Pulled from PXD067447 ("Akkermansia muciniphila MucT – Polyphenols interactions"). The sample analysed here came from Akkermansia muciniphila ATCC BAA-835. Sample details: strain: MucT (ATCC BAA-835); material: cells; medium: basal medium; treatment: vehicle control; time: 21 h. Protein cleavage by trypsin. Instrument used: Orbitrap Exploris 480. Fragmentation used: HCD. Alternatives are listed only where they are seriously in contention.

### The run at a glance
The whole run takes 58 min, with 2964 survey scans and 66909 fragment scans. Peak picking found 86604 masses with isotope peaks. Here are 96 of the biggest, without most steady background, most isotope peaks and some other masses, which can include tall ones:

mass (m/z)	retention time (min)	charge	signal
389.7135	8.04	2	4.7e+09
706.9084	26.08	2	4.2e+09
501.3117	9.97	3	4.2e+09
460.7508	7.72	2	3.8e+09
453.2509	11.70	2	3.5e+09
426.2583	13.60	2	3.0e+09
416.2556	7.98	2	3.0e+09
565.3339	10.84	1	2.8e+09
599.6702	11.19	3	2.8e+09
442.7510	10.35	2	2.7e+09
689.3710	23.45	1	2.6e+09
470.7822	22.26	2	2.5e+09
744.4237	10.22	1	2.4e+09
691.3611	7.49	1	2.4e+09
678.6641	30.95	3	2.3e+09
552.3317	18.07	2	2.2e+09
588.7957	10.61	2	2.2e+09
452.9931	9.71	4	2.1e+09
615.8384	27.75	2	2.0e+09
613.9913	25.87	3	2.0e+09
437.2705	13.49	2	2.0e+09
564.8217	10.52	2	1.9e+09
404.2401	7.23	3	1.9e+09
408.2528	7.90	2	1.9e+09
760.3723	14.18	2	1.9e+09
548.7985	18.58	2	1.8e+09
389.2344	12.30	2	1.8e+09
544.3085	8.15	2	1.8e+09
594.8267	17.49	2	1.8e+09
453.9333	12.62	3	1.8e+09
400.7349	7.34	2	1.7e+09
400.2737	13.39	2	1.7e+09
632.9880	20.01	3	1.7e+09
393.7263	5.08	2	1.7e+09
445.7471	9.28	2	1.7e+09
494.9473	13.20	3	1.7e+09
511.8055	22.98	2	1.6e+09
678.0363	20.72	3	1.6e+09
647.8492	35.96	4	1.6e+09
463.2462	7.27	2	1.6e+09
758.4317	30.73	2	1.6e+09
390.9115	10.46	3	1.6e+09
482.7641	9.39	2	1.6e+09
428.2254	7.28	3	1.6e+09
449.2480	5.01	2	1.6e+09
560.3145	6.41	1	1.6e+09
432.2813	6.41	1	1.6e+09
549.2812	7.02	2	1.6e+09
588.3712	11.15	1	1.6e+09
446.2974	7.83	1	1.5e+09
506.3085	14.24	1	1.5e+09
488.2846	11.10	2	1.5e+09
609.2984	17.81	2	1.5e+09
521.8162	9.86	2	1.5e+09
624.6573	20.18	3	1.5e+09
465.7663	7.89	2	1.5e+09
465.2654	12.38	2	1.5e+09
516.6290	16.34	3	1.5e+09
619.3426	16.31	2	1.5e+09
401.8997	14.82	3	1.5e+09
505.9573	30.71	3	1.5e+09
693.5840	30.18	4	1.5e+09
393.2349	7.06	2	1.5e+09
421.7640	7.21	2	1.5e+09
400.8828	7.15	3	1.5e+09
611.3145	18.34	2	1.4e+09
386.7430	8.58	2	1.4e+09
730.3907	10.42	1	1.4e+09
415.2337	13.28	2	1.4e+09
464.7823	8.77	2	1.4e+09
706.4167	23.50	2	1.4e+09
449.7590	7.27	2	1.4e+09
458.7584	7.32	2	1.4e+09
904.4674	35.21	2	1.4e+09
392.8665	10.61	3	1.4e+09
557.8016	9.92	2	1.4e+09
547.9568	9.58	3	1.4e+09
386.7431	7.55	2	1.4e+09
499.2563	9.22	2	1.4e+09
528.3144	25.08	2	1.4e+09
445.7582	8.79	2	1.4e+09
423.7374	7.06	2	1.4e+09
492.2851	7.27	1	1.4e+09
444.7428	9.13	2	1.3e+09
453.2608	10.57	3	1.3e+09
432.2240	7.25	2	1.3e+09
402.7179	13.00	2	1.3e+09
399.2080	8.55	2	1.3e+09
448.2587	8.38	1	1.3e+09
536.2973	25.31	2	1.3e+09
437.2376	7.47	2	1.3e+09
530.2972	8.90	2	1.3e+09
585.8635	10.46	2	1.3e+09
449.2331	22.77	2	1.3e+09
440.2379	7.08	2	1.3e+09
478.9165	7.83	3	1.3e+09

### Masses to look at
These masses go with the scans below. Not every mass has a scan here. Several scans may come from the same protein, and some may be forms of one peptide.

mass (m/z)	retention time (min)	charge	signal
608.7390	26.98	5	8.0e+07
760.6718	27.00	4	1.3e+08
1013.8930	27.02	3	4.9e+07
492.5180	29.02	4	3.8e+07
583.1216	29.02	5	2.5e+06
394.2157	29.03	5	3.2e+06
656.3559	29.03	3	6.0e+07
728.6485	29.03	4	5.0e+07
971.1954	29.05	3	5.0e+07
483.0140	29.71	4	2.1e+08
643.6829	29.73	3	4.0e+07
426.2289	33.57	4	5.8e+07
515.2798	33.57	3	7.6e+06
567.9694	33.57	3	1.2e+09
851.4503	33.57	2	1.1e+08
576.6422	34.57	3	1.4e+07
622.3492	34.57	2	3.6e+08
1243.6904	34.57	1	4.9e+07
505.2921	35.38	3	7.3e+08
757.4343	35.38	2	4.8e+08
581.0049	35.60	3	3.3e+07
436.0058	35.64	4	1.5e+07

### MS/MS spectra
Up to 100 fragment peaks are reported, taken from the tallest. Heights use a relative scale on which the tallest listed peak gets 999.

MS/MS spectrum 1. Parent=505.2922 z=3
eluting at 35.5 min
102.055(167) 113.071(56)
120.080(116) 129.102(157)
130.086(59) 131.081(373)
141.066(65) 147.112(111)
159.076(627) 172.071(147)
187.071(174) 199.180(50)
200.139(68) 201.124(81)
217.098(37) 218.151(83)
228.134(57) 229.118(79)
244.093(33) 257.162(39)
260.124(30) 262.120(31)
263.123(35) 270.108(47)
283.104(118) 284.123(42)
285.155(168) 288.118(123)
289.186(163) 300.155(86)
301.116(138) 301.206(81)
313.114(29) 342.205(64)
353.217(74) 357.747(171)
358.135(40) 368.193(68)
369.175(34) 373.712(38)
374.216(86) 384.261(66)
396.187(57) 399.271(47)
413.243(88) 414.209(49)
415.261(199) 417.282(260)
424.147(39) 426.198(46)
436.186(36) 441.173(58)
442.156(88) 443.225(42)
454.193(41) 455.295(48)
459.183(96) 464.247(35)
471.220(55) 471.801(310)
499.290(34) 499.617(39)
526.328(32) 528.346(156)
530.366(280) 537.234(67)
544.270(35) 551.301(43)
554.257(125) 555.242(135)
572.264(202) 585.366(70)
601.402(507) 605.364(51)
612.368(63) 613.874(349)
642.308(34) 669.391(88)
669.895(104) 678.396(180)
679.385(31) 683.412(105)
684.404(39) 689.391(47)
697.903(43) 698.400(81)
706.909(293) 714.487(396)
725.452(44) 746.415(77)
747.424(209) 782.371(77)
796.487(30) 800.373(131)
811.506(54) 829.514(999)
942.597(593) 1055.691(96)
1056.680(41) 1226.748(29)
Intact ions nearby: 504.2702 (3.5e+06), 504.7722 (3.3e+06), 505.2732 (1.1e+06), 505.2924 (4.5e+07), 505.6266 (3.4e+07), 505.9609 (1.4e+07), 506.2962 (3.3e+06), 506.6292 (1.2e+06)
Putative IDs:
- TGEGNLLDLAIKAAK (high, 99%)
Labelled peaks: 102.055: imm E, 129.102: y1-H2O, 130.086: y1-NH3, 131.081: a2, 141.066: b2-H2O, 147.112: y1, 159.076: b2, 172.071: int GN, 187.071: int GE, 200.139: y2-H2O, 201.124: y2-NH3, 218.151: y2, 228.134: int NL, 229.118: int LD, 244.093: int GEG, 260.124: a3, 270.108: b3-H2O, 283.104: int EGN-H2O, 285.155: int GNL, 288.118: b3, 289.186: y3, 300.155: int DLA, 301.116: int EGN, 301.206: y6 2+, 342.205: int LLD, 357.747: y7 2+, 358.135: int GEGN, 384.261: int AIKA, 399.271: y4-H2O, 413.243: int LDLA, 415.261: y8 2+, 417.282: y4, 441.173: b5-H2O, 442.156: b5-NH3, 459.183: b5, 471.801: y9 2+, 499.290: p-H2O 3+, 499.617: p-NH3 3+, 528.346: y10 2+, 530.366: y5, 544.270: a6, 554.257: b6-H2O, 555.242: b6-NH3, 572.264: b6, 585.366: y11 2+, 601.402: y6, 605.364: y12-NH3 2+, 613.874: y12 2+, 669.391: y13-H2O 2+, 669.895: y13-H2O 2+ isotope, 678.396: y13 2+, 697.903: y14-H2O 2+, 698.400: y14-NH3 2+, 706.909: y14 2+, 714.487: y7, 782.371: b8-H2O, 800.373: b8, 811.506: y8-H2O, 829.514: y8, 942.597: y9, 1055.691: y10, 1226.748: y12

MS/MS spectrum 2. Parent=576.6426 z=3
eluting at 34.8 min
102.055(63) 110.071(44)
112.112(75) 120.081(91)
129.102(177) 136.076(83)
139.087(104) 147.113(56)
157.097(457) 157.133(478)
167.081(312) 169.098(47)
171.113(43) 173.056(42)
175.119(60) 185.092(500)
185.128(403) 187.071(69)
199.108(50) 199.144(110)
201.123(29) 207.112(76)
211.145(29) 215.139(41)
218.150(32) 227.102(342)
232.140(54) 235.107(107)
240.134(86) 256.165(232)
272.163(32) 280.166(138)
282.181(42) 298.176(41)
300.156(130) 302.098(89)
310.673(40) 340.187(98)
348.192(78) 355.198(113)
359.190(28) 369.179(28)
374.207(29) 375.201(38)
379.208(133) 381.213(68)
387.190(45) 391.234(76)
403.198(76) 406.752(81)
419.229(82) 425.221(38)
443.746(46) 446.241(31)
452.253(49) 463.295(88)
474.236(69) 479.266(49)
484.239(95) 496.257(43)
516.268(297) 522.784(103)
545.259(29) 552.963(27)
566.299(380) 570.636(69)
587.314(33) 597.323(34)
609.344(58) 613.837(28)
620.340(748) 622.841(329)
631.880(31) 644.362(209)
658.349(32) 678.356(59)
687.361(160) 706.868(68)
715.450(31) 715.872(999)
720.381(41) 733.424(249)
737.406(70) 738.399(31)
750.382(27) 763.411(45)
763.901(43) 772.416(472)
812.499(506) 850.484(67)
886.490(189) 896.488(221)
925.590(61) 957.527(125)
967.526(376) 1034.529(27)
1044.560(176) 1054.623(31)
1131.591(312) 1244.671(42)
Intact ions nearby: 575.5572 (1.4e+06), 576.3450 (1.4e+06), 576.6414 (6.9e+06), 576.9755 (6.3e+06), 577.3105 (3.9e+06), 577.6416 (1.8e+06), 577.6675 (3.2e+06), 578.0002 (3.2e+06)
Putative IDs:
- (+26.02)-ASLGEISSALEKHFGR (medium, 80%)
- anything else (very low, 20%)
Labelled peaks: 102.055: imm E, 110.071: imm H, 120.081: imm F, 157.097: a2, 157.133: int AL-CO, 167.081: b2-H2O, 171.113: int LG, 175.119: y1, 185.092: b2, 185.128: int AL, 187.071: int GE, 201.123: int SL, 232.140: y2, 280.166: b3-H2O, 298.176: b3, 300.156: int LGE, 355.198: b4, 359.190: int ISSA, 379.208: y3, 387.190: int SLGE, 443.746: y7 2+, 479.266: y8 2+, 484.239: b5, 516.268: y4, 522.784: y9 2+, 566.299: y10 2+, 570.636: p-H2O 3+, 597.323: b6, 613.837: y11-H2O 2+, 622.841: y11 2+, 644.362: y5, 678.356: y12-H2O 2+, 687.361: y12 2+, 706.868: y13-H2O 2+, 715.872: y13 2+, 763.411: y14-H2O 2+, 763.901: y14-NH3 2+, 772.416: y14 2+, 886.490: y7, 957.527: y8, 1044.560: y9, 1131.591: y10, 1244.671: y11

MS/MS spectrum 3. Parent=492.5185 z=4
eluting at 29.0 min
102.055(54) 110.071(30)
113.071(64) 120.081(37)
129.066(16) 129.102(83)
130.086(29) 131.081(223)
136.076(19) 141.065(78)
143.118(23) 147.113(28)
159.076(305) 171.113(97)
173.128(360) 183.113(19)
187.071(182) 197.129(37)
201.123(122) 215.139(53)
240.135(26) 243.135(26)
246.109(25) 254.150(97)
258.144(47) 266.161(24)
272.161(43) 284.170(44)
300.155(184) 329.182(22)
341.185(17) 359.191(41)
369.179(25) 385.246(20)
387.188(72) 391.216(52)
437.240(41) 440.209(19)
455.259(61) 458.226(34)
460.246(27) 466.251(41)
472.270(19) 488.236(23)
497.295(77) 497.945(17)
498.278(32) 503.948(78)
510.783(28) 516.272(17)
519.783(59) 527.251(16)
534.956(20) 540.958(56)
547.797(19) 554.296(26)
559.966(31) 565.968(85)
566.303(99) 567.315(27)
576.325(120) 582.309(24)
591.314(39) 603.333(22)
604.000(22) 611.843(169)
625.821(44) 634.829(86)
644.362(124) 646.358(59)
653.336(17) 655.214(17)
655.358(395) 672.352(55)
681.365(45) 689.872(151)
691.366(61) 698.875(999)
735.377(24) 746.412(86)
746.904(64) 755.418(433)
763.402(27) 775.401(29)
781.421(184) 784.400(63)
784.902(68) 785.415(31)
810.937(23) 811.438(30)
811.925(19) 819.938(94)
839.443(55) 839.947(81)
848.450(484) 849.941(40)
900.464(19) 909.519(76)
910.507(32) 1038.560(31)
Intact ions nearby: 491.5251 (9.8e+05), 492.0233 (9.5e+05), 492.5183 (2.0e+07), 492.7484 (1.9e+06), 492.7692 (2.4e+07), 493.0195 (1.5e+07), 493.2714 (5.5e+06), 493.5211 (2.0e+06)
Putative IDs:
- ASLGEISSALEKHFGRHK (high, 99%)
Labelled peaks: 102.055: imm E, 110.071: imm H, 120.081: imm F, 129.102: y1-H2O, 130.086: y1-NH3, 131.081: a2, 141.065: b2-H2O, 143.118: int LG-CO, 147.113: y1, 159.076: b2, 171.113: int LG, 173.128: int SL-CO, 183.113: int SL-H2O, 187.071: int GE, 201.123: int SL, 215.139: int EI-CO, 240.135: int EK-H2O, 243.135: int EI, 246.109: int SSA, 254.150: b3-H2O, 258.144: int EK, 266.161: y2-H2O, 272.161: b3, 284.170: y2, 300.155: int LGE, 329.182: b4, 359.191: int ISSA, 387.188: int SLGE, 391.216: y6 2+, 437.240: y11 3+, 440.209: b5-H2O, 455.259: y7 2+, 458.226: b5, 466.251: y12 3+, 497.295: y4, 503.948: y13 3+, 510.783: y8-H2O 2+, 519.783: y8 2+, 565.968: y15 3+, 566.303: y15 3+ isotope, 567.315: y9-H2O 2+, 576.325: y9 2+, 603.333: y10-NH3 2+, 611.843: y10 2+, 644.362: y5, 646.358: y11-H2O 2+, 655.358: y11 2+, 689.872: y12-H2O 2+, 698.875: y12 2+, 746.412: y13-H2O 2+, 746.904: y13-NH3 2+, 755.418: y13 2+, 781.421: y6, 810.937: y14-H2O 2+, 811.438: y14-H2O 2+ isotope, 819.938: y14 2+, 839.443: y15-H2O 2+, 839.947: y15-H2O 2+ isotope, 848.450: y15 2+, 909.519: y7, 1038.560: y8

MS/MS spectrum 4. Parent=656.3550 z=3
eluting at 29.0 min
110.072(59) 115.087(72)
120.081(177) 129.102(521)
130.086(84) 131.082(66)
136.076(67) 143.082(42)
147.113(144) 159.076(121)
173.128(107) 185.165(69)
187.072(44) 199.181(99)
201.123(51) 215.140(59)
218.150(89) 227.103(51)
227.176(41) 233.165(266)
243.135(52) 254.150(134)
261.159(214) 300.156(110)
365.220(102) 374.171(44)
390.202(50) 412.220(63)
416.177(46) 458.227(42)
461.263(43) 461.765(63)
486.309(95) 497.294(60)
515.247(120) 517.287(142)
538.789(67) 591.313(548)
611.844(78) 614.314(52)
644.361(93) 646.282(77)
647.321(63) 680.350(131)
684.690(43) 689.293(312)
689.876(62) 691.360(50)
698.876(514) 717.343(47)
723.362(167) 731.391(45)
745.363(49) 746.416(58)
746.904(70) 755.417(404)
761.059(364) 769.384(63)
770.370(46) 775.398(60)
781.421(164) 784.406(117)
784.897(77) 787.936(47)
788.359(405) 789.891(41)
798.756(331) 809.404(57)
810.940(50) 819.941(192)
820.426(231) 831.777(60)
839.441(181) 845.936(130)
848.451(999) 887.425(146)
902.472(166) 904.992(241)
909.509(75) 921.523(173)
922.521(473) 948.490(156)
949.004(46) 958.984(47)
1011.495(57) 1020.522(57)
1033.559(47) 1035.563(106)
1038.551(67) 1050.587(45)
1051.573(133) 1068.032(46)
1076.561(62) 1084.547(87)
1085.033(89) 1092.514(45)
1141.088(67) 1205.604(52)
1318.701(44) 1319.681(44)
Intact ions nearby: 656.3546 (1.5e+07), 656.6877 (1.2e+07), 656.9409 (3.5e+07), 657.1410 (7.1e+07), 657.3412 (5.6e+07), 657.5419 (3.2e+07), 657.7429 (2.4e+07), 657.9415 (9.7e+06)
Same neutral mass as scan 3, in a different charge state and at about the same time. Shared peaks include that scan's y6, y7, y8, y10 2+, y12 2+, y13 2+, y14 2+ and y15 2+.
Putative IDs:
- ASLGEISSALEKHFGRHK (high, 99%)
Labelled peaks: 110.072: imm H, 120.081: imm F, 129.102: y1-H2O, 130.086: y1-NH3, 131.082: a2, 147.113: y1, 159.076: b2, 254.150: b3-H2O, 300.156: int LGE, 458.227: b5, 497.294: y4, 611.844: y10 2+, 644.361: y5, 689.876: y12-H2O 2+, 698.876: y12 2+, 746.416: y13-H2O 2+, 746.904: y13-NH3 2+, 755.417: y13 2+, 781.421: y6, 810.940: y14-H2O 2+, 819.941: y14 2+, 839.441: y15-H2O 2+, 848.451: y15 2+, 904.992: y16 2+, 909.509: y7, 1038.551: y8

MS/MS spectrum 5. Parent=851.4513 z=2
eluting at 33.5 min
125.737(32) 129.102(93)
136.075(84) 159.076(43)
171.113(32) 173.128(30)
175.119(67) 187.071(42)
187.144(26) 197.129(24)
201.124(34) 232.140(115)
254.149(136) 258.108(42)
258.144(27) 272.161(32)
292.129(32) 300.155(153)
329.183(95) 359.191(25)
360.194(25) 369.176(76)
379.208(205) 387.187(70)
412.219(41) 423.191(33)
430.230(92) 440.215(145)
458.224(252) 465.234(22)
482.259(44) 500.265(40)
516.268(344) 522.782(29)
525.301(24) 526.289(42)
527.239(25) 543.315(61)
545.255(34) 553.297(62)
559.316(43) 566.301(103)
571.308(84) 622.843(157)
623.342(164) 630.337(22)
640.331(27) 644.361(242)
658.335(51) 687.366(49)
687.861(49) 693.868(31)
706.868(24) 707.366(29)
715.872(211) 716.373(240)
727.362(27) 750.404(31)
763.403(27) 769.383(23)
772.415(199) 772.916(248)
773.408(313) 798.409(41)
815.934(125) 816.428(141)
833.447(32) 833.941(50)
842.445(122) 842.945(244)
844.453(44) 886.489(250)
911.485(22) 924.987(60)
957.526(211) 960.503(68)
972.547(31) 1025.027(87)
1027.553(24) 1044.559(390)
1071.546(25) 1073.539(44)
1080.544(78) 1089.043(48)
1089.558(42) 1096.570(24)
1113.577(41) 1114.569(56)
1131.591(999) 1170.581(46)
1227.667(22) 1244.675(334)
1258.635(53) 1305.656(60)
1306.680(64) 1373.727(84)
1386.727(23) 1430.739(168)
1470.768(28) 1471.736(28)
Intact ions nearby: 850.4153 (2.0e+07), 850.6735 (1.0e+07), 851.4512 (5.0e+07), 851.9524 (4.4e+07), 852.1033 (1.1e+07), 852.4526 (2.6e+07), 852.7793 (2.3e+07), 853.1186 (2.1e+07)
Compared with scan 4, the neutral mass is about 265.16 Da lighter. Shared peaks include that scan's b2 and b5. Shifted by that mass: scan 4's y4 to 232.140 (y2 here), y5 to 379.208 (y3 here), y6 to 516.268 (y4 here), y7 to 644.361 (y5 here), y8 to 773.408 (y6 here).
Putative IDs:
- ASLGEISSALEKHFGR (high, 99%)
Labelled peaks: 159.076: b2, 171.113: int LG, 173.128: int SL-CO, 175.119: y1, 187.071: int GE, 201.124: int SL, 232.140: y2, 254.149: b3-H2O, 258.144: int EK, 272.161: b3, 300.155: int LGE, 329.183: b4, 359.191: int ISSA, 379.208: y3, 387.187: int SLGE, 430.230: a5, 440.215: b5-H2O, 458.224: b5, 516.268: y4, 522.782: y9 2+, 543.315: a6, 553.297: b6-H2O, 566.301: y10 2+, 571.308: b6, 622.843: y11 2+, 623.342: y11 2+ isotope, 640.331: b7-H2O, 644.361: y5, 658.335: b7, 687.366: y12 2+, 706.868: y13-H2O 2+, 707.366: y13-NH3 2+, 715.872: y13 2+, 716.373: y13 2+ isotope, 727.362: b8-H2O, 763.403: y14-H2O 2+, 772.415: y14 2+, 772.916: y14 2+ isotope, 773.408: y6, 815.934: y15 2+, 816.428: y15 2+ isotope, 842.445: p-H2O 2+, 842.945: p-H2O 2+ isotope, 886.489: y7, 911.485: b10-H2O, 957.526: y8, 1044.559: y9, 1113.577: y10-H2O, 1114.569: y10-NH3, 1131.591: y10, 1244.675: y11, 1373.727: y12, 1430.739: y13, 1470.768: b14
Further peaks fit a co-eluting peptide: LTYQEAFAMLKGNDKGEVPSTVR (3+, m/z 852.10): 559.316: y5, 844.453: y8, 972.547: y9, 1258.635: y12, 1386.727: y13

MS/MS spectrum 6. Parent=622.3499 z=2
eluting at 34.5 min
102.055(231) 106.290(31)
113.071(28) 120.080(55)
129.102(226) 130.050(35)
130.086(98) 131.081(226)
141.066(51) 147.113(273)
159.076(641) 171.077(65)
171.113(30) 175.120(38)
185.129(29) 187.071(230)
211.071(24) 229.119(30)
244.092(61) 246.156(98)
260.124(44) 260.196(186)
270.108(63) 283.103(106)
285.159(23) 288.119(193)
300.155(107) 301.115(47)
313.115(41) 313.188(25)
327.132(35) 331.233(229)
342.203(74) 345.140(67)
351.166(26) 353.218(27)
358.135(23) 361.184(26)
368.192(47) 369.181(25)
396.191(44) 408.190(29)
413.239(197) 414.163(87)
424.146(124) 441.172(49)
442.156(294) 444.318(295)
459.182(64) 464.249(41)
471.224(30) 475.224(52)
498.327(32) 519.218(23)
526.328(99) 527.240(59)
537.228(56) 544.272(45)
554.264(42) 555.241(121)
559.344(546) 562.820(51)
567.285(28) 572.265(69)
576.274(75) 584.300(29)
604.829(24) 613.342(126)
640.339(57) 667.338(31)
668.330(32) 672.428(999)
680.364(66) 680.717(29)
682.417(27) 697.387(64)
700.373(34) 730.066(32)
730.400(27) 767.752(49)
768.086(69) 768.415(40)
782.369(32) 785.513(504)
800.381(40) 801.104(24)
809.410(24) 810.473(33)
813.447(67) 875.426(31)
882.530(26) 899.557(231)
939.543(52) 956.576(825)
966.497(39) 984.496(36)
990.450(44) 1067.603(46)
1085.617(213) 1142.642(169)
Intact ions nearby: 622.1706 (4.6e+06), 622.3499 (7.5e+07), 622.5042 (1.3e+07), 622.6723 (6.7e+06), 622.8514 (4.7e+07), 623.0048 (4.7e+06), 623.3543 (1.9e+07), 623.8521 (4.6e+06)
Against scan 1, the neutral mass is about 270.17 Da lighter. The peaks in common include scan 1's b2, b3, b5, b6, b8 and y1. Moved by the same mass: that scan's y5 to 260.196 (y2 here), y6 to 331.233 (y3 here), y7 to 444.318 (y4 here), y8 to 559.344 (y5 here), y9 to 672.428 (y6 here).
Putative IDs:
- TGEGNLLDLAIK (high, 99%)
Labelled peaks: 102.055: imm E, 129.102: y1-H2O, 130.086: y1-NH3, 131.081: a2, 141.066: b2-H2O, 147.113: y1, 159.076: b2, 185.129: int LA, 187.071: int GE, 229.119: int LD, 244.092: int GEG, 260.124: a3, 260.196: y2, 270.108: b3-H2O, 283.103: int EGN-H2O, 288.119: b3, 300.155: int DLA, 301.115: int EGN, 327.132: b4-H2O, 331.233: y3, 342.203: int LLD, 345.140: b4, 358.135: int GEGN, 413.239: int LDLA, 441.172: b5-H2O, 442.156: b5-NH3, 444.318: y4, 459.182: b5, 544.272: a6, 555.241: b6-NH3, 559.344: y5, 562.820: y11-H2O 2+, 572.265: b6, 613.342: p-H2O 2+, 667.338: b7-H2O, 668.330: b7-NH3, 672.428: y6, 782.369: b8-H2O, 785.513: y7, 800.381: b8, 882.530: y8-NH3, 899.557: y8, 939.543: y9-NH3, 956.576: y9, 966.497: b10-H2O, 984.496: b10, 1067.603: y10-H2O, 1085.617: y10, 1142.642: y11

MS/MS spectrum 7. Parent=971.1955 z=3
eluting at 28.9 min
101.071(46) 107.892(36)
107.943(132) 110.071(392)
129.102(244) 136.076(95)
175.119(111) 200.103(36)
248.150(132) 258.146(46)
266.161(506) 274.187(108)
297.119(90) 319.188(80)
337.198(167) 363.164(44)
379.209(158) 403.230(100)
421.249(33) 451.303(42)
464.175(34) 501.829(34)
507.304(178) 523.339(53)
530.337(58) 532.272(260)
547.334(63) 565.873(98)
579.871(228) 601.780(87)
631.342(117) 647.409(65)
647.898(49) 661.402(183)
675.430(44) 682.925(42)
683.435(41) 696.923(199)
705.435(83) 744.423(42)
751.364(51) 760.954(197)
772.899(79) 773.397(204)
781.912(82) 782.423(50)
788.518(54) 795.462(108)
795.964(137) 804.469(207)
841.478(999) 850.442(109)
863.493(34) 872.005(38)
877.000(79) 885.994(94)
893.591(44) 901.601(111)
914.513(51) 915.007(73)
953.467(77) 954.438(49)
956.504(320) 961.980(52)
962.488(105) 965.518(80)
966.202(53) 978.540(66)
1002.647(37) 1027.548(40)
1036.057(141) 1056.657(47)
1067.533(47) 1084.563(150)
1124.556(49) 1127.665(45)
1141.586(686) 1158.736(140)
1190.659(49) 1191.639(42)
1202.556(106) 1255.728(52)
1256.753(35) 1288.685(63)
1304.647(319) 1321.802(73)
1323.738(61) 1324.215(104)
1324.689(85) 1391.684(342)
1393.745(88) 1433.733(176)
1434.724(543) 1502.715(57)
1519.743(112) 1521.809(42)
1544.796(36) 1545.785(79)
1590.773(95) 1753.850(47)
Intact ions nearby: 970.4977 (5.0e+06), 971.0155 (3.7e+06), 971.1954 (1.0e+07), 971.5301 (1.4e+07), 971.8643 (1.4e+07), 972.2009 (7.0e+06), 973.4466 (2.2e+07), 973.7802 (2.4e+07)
Putative IDs:
- HKAPIKLITGVYAQSYGQDPLVEEVR (high, 99%)
Labelled peaks: 101.071: imm Q, 110.071: imm H, 136.076: imm Y, 175.119: y1, 200.103: int AQ, 248.150: b2-H2O, 258.146: int TGV, 266.161: b2, 274.187: y2, 319.188: b3-H2O, 337.198: b3, 363.164: int YAQ, 403.230: y3, 451.303: b8 2+, 464.175: int YGQD, 501.829: b9 2+, 530.337: b10 2+, 532.272: y4, 547.334: b5, 579.871: b11 2+, 631.342: y5, 661.402: b12 2+, 675.430: b6, 696.923: b13 2+, 744.423: y6, 751.364: y13-H2O 2+, 760.954: b14 2+, 788.518: b7, 795.462: b15-H2O 2+, 795.964: b15-H2O 2+ isotope, 804.469: b15 2+, 841.478: y7, 877.000: b16-H2O 2+, 885.994: b16 2+, 901.601: b8, 914.513: b17 2+, 915.007: b17 2+ isotope, 956.504: y8, 965.518: p-NH3 3+, 978.540: b18 2+, 1002.647: b9, 1027.548: b19-NH3 2+, 1036.057: b19 2+, 1067.533: y9-NH3, 1084.563: y9, 1124.556: y10-NH3, 1141.586: y10, 1158.736: b11, 1190.659: b22 2+, 1304.647: y11, 1321.802: b12, 1391.684: y12, 1502.715: y13-NH3, 1519.743: y13, 1590.773: y14, 1753.850: y15

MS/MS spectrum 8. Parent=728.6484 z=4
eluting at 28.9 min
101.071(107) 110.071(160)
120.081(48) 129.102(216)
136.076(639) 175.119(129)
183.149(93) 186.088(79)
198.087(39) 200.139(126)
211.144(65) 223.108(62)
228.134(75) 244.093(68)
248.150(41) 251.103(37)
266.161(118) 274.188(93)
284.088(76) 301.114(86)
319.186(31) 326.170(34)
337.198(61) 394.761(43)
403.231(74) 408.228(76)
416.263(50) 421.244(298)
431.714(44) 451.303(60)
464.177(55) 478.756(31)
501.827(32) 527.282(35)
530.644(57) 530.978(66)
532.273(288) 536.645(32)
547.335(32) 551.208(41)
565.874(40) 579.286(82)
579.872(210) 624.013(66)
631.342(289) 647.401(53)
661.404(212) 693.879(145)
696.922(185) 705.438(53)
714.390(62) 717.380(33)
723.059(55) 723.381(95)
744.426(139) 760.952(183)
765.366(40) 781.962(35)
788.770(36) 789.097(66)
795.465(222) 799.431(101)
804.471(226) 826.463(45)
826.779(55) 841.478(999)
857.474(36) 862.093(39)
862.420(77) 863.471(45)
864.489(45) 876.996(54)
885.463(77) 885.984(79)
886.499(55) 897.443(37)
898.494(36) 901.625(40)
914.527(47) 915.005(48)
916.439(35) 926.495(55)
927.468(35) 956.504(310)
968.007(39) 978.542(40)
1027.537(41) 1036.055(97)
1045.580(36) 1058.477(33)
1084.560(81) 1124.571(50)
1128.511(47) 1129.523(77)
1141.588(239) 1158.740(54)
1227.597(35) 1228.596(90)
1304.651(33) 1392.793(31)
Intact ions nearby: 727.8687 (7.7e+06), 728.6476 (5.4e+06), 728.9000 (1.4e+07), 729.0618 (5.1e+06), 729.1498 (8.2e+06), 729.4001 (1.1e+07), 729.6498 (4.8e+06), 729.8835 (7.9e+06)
Same neutral mass as scan 7, in a different charge state and at about the same time. Shared peaks include scan 7's y4, y5, y6, y7, y8, y9, y10 and y11.
Putative IDs:
- HKAPIKLITGVYAQSYGQDPLVEEVR (high, 99%)
Labelled peaks: 101.071: imm Q, 110.071: imm H, 136.076: imm Y, 175.119: y1, 183.149: int PI-CO, 186.088: int GQ, 200.139: int KA, 211.144: int PI, 223.108: int SY-CO, 244.093: int QD, 248.150: b2-H2O, 251.103: int SY, 266.161: b2, 274.188: y2, 301.114: int GQD, 319.186: b3-H2O, 326.170: int DPL, 337.198: b3, 394.761: b7 2+, 403.231: y3, 421.244: y7 2+, 451.303: b8 2+, 464.177: int YGQD, 478.756: y8 2+, 501.827: b9 2+, 532.273: y4, 536.645: b15 3+, 547.335: b5, 579.872: b11 2+, 631.342: y5, 661.404: b12 2+, 696.922: b13 2+, 744.426: y6, 760.952: b14 2+, 795.465: b15-H2O 2+, 804.471: b15 2+, 826.779: y22 3+, 841.478: y7, 876.996: b16-H2O 2+, 956.504: y8, 978.542: b18 2+, 1027.537: b19-NH3 2+, 1036.055: b19 2+, 1084.560: y9, 1141.588: y10, 1158.740: b11, 1304.651: y11

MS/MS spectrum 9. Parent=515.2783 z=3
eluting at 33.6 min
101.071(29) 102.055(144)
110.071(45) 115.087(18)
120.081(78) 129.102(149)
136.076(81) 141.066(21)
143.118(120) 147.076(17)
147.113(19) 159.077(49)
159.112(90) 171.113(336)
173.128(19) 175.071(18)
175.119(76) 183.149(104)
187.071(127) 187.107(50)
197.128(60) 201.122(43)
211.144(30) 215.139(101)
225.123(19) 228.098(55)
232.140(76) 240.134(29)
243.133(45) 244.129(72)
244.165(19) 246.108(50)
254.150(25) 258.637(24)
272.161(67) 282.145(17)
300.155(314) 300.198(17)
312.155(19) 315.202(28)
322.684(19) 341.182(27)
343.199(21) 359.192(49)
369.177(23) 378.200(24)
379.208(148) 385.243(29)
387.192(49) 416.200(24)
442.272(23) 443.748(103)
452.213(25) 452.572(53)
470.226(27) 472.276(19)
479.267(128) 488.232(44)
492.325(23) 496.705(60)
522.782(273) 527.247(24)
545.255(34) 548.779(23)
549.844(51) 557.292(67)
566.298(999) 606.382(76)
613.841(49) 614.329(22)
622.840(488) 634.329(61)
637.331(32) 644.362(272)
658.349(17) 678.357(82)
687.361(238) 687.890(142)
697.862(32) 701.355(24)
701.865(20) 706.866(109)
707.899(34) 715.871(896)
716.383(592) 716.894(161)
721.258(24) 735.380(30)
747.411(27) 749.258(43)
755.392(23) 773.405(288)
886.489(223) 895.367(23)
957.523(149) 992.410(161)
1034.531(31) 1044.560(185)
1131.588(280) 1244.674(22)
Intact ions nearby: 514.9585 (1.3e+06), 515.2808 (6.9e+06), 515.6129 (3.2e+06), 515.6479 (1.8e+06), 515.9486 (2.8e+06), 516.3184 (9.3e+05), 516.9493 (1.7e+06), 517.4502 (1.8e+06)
Relative to scan 5, this peptide measures about 158.07 Da lighter. The two peak together, so the shorter may have broken off the longer in the ion source. The peaks in common include scan 5's y9, y9 2+, y10, y10 2+, y11, y11 2+, y12 2+ and y13 2+. Moved by the same mass: scan 5's b4 to 171.113 (b2 here), b5 to 300.155 (b3 here).
Putative IDs:
- LGEISSALEKHFGR (high, 99%)
Labelled peaks: 102.055: imm E, 110.071: imm H, 120.081: imm F, 141.066: int SA-H2O, 143.118: a2, 147.076: int SS-CO, 159.077: int SA, 171.113: b2, 173.128: int IS-CO, 175.071: int SS, 175.119: y1, 187.071: int GE, 201.122: int IS, 215.139: int EI-CO, 225.123: int EI-H2O, 228.098: int SSA-H2O, 232.140: y2, 243.133: int EI, 246.108: int SSA, 258.637: y4 2+, 272.161: a3, 282.145: b3-H2O, 300.155: b3, 322.684: y5 2+, 359.192: int ISSA, 378.200: y6-H2O 2+, 379.208: y3, 443.748: y7 2+, 479.267: y8 2+, 522.782: y9 2+, 557.292: y10-H2O 2+, 566.298: y10 2+, 613.841: y11-H2O 2+, 614.329: y11-NH3 2+, 622.840: y11 2+, 644.362: y5, 678.357: y12-H2O 2+, 687.361: y12 2+, 706.866: y13-H2O 2+, 715.871: y13 2+, 755.392: y6-H2O, 773.405: y6, 886.489: y7, 957.523: y8, 1044.560: y9, 1131.588: y10, 1244.674: y11

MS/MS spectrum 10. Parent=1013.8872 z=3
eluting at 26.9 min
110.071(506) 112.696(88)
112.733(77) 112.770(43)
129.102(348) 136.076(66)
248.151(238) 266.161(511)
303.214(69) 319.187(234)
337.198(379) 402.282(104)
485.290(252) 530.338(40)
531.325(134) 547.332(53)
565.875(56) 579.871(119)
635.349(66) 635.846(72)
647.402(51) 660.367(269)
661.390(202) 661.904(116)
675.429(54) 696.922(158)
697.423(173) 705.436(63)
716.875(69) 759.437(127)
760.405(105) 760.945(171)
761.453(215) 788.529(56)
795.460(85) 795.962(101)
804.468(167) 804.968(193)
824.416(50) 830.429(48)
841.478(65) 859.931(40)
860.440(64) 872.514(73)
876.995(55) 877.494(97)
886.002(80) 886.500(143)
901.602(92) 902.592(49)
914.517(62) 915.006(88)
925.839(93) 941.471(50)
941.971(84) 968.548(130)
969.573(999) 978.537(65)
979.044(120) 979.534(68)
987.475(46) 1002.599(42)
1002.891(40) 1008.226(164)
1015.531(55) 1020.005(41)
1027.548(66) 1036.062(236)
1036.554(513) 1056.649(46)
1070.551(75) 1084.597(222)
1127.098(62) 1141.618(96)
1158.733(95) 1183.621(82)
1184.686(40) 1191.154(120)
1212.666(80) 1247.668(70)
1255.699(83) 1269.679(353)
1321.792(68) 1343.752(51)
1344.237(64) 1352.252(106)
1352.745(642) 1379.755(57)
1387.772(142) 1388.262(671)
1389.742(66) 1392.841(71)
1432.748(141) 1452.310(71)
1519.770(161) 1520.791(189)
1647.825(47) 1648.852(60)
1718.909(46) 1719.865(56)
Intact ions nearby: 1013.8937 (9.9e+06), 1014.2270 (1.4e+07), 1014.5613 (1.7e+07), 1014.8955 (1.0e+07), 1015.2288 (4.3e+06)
Compared with scan 7, the neutral mass is about 128.08 Da heavier. The peaks in common include that scan's b12, b13 2+, b14 2+, b15 2+, b16 2+, b17 2+, b18 2+ and b19 2+. Moved by the same mass: scan 7's y6 to 872.514 (y7 here), y7 to 969.573 (y8 here), y8 to 1084.597 (y9 here), y10 to 1269.679 (y11 here), y11 to 1432.748 (y12 here).
Putative IDs:
- HKAPIKLITGVYAQSYGQDPLVEEVRK (fairly high, 90%)
Labelled peaks: 110.071: imm H, 129.102: y1-H2O, 136.076: imm Y, 248.151: b2-H2O, 266.161: b2, 303.214: y2, 319.187: b3-H2O, 337.198: b3, 402.282: y3, 485.290: y8 2+, 530.338: b10 2+, 531.325: y4, 547.332: b5, 579.871: b11 2+, 635.349: y11 2+, 635.846: y11 2+ isotope, 660.367: y5, 675.429: b6, 696.922: b13 2+, 697.423: b13 2+ isotope, 716.875: y12 2+, 759.437: y6, 760.405: y13 2+, 760.945: b14 2+, 761.453: b14 2+ isotope, 788.529: b7, 795.460: b15-H2O 2+, 795.962: b15-NH3 2+, 804.468: b15 2+, 804.968: b15 2+ isotope, 824.416: y14 2+, 859.931: y15 2+, 860.440: y15 2+ isotope, 872.514: y7, 876.995: b16-H2O 2+, 877.494: b16-NH3 2+, 886.002: b16 2+, 886.500: b16 2+ isotope, 901.602: b8, 914.517: b17 2+, 941.471: y16 2+, 941.971: y16 2+ isotope, 969.573: y8, 978.537: b18 2+, 979.044: b18 2+ isotope, 1008.226: p-NH3 3+, 1027.548: b19-NH3 2+, 1036.062: b19 2+, 1084.597: y9, 1158.733: b11, 1212.666: y10, 1269.679: y11, 1321.792: b12, 1352.252: y24 2+, 1387.772: y25 2+, 1392.841: b13, 1432.748: y12, 1519.770: y13, 1647.825: y14

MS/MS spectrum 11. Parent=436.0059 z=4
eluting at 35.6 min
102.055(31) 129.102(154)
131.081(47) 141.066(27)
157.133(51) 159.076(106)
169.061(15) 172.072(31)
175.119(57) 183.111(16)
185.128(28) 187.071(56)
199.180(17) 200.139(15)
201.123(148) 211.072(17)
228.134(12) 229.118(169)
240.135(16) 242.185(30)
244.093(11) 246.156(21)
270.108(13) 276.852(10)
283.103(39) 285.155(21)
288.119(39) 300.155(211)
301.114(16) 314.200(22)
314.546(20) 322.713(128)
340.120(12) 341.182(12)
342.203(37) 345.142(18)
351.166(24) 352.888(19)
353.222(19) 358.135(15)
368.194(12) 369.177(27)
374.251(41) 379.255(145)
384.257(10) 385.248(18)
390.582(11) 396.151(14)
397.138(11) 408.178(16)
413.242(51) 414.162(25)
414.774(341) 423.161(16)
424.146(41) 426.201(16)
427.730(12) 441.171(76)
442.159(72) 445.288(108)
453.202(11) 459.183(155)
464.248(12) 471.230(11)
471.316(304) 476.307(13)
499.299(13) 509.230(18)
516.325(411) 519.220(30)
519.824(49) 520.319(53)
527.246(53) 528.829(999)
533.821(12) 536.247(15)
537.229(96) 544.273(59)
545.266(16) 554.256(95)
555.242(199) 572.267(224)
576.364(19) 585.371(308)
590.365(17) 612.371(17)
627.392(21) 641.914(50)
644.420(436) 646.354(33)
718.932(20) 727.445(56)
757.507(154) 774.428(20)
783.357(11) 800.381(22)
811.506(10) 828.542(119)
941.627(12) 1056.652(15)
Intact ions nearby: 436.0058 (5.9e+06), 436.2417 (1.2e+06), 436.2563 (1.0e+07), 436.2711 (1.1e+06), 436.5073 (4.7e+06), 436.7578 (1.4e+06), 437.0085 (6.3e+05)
Compared with scan 1, this peptide measures about 227.14 Da heavier. The peaks in common include that scan's b2, b3, b5, b6 and b8. Shifted by that mass: scan 1's y1 to 374.251 (y3 here), y2 to 445.288 (y4 here), y3 to 516.325 (y5 here), y4 to 644.420 (y6 here), y5 to 757.507 (y7 here).
Putative IDs:
- TGEGNLLDLAIKAAKAR (high, 99%)
Labelled peaks: 102.055: imm E, 131.081: a2, 141.066: b2-H2O, 157.133: int LA-CO, 159.076: b2, 169.061: int GE-H2O, 172.072: int GN, 175.119: y1, 185.128: int LA, 187.071: int GE, 200.139: int KA, 201.123: int LD-CO, 228.134: int NL, 229.118: int LD, 242.185: int IK, 244.093: int GEG, 246.156: y2, 270.108: b3-H2O, 276.852: y8 3+, 283.103: int EGN-H2O, 285.155: int GNL, 288.119: b3, 300.155: int DLA, 301.114: int EGN, 314.200: y6-NH3 2+, 314.546: y9 3+, 322.713: y6 2+, 342.203: int LLD, 345.142: b4, 352.888: y10 3+, 353.222: y10 3+ isotope, 358.135: int GEGN, 374.251: y3, 379.255: y7 2+, 390.582: y11 3+, 413.242: int LDLA, 414.774: y8 2+, 441.171: b5-H2O, 442.159: b5-NH3, 445.288: y4, 459.183: b5, 471.316: y9 2+, 499.299: y5-NH3, 516.325: y5, 519.824: y10-H2O 2+, 520.319: y10-NH3 2+, 528.829: y10 2+, 544.273: a6, 554.256: b6-H2O, 555.242: b6-NH3, 572.267: b6, 576.364: y11-H2O 2+, 585.371: y11 2+, 627.392: y6-NH3, 641.914: y12 2+, 644.420: y6, 718.932: y14-NH3 2+, 727.445: y14 2+, 757.507: y7, 783.357: b8-NH3, 800.381: b8, 811.506: y8-NH3, 828.542: y8, 941.627: y9, 1056.652: y10

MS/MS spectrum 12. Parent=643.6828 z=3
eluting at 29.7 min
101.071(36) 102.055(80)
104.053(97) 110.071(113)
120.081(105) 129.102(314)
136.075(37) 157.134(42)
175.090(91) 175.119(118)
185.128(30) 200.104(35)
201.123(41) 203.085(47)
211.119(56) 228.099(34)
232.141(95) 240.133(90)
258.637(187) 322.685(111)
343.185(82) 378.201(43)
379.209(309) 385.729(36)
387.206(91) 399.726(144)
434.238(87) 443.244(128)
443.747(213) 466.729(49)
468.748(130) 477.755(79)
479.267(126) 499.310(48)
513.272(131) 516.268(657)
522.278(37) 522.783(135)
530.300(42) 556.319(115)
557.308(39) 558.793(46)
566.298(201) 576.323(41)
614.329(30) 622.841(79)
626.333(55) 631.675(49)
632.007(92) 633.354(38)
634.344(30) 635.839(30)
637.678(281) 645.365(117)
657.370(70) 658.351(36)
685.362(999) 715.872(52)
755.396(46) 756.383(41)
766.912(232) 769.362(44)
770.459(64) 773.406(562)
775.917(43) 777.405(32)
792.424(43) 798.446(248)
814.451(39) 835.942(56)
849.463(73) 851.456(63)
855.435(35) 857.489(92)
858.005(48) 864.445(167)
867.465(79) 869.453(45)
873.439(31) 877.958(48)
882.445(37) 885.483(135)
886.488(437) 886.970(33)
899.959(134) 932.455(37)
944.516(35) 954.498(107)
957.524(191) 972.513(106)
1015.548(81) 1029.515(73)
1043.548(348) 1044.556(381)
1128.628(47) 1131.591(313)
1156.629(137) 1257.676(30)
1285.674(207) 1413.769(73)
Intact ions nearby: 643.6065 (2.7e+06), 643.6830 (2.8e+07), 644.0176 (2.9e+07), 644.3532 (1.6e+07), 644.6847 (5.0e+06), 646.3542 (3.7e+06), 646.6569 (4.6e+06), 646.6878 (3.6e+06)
Relative to scan 5, this peptide measures about 227.14 Da heavier. Shared peaks include scan 5's y7, y8, y9, y9 2+, y10, y10 2+, y11 2+ and y13 2+. Shifted by that mass: that scan's b4 to 556.319 (b6 here), b5 to 685.362 (b7 here), b6 to 798.446 (b8 here), b7 to 885.483 (b9 here).
Putative IDs:
- ARASLGEISSALEKHFGR (high, 99%)
Labelled peaks: 102.055: imm E, 110.071: imm H, 120.081: imm F, 157.134: int AL-CO, 175.119: y1, 185.128: int AL, 201.123: int SL, 211.119: b2-NH3, 232.141: y2, 258.637: y4 2+, 322.685: y5 2+, 343.185: b7 2+, 378.201: y6-H2O 2+, 379.209: y3, 387.206: y6 2+, 399.726: b8 2+, 434.238: b9-H2O 2+, 443.244: b9 2+, 443.747: y7 2+, 477.755: b10-H2O 2+, 479.267: y8 2+, 513.272: b11-H2O 2+, 516.268: y4, 522.278: b11 2+, 522.783: y9 2+, 556.319: b6, 566.298: y10 2+, 614.329: y11-NH3 2+, 622.841: y11 2+, 637.678: p-H2O 3+, 657.370: a7, 685.362: b7, 715.872: y13 2+, 755.396: y6-H2O, 756.383: y6-NH3, 766.912: b15-H2O 2+, 773.406: y6, 775.917: b15 2+, 798.446: b8, 851.456: y16 2+, 857.489: a9, 867.465: b9-H2O, 877.958: b17 2+, 885.483: b9, 886.488: y7, 944.516: a10, 954.498: b10-H2O, 957.524: y8, 972.513: b10, 1015.548: a11, 1043.548: b11, 1044.556: y9, 1131.591: y10, 1156.629: b12, 1257.676: a13, 1285.674: b13, 1413.769: b14

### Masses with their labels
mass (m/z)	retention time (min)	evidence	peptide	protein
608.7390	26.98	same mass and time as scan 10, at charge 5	HKAPIKLITGVYAQSYGQDPLVEEVRK	methylmalonyl-CoA mutase (B2UNS8)
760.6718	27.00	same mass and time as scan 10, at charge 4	HKAPIKLITGVYAQSYGQDPLVEEVRK	methylmalonyl-CoA mutase (B2UNS8)
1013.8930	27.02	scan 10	HKAPIKLITGVYAQSYGQDPLVEEVRK	methylmalonyl-CoA mutase (B2UNS8)
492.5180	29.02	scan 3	ASLGEISSALEKHFGRHK	methylmalonyl-CoA mutase (B2UNS8)
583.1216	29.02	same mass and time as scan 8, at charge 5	HKAPIKLITGVYAQSYGQDPLVEEVR	methylmalonyl-CoA mutase (B2UNS8)
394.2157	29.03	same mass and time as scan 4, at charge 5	ASLGEISSALEKHFGRHK	methylmalonyl-CoA mutase (B2UNS8)
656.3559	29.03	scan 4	ASLGEISSALEKHFGRHK	methylmalonyl-CoA mutase (B2UNS8)
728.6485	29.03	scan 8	HKAPIKLITGVYAQSYGQDPLVEEVR	methylmalonyl-CoA mutase (B2UNS8)
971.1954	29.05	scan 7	HKAPIKLITGVYAQSYGQDPLVEEVR	methylmalonyl-CoA mutase (B2UNS8)
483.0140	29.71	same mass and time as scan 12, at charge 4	ARASLGEISSALEKHFGR	methylmalonyl-CoA mutase (B2UNS8)
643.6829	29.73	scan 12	ARASLGEISSALEKHFGR	methylmalonyl-CoA mutase (B2UNS8)
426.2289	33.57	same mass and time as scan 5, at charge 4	ASLGEISSALEKHFGR	methylmalonyl-CoA mutase (B2UNS8)
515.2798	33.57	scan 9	LGEISSALEKHFGR	methylmalonyl-CoA mutase (B2UNS8)
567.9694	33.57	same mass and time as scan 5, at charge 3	ASLGEISSALEKHFGR	methylmalonyl-CoA mutase (B2UNS8)
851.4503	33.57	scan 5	ASLGEISSALEKHFGR	methylmalonyl-CoA mutase (B2UNS8)
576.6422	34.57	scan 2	(+26.02)-ASLGEISSALEKHFGR (uncertain)	methylmalonyl-CoA mutase (B2UNS8), if the peptide is right
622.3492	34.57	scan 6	TGEGNLLDLAIK	methylmalonyl-CoA mutase (B2UNS8)
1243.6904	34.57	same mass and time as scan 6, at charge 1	TGEGNLLDLAIK	methylmalonyl-CoA mutase (B2UNS8)
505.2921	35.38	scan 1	TGEGNLLDLAIKAAK	methylmalonyl-CoA mutase (B2UNS8)
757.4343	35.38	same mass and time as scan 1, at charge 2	TGEGNLLDLAIKAAK	methylmalonyl-CoA mutase (B2UNS8)
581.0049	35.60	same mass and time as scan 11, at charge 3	TGEGNLLDLAIKAAKAR	methylmalonyl-CoA mutase (B2UNS8)
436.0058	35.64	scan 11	TGEGNLLDLAIKAAKAR	methylmalonyl-CoA mutase (B2UNS8)

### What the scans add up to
- Scans 1, 3, 4, 5, 6, 7, 8, 9, 10, 11 and 12: 9 peptides of methylmalonyl-CoA mutase (Amuc_1983, B2UNS8). These scans cover residues 512-571 of its 714 residues. Scan 2 may belong here too.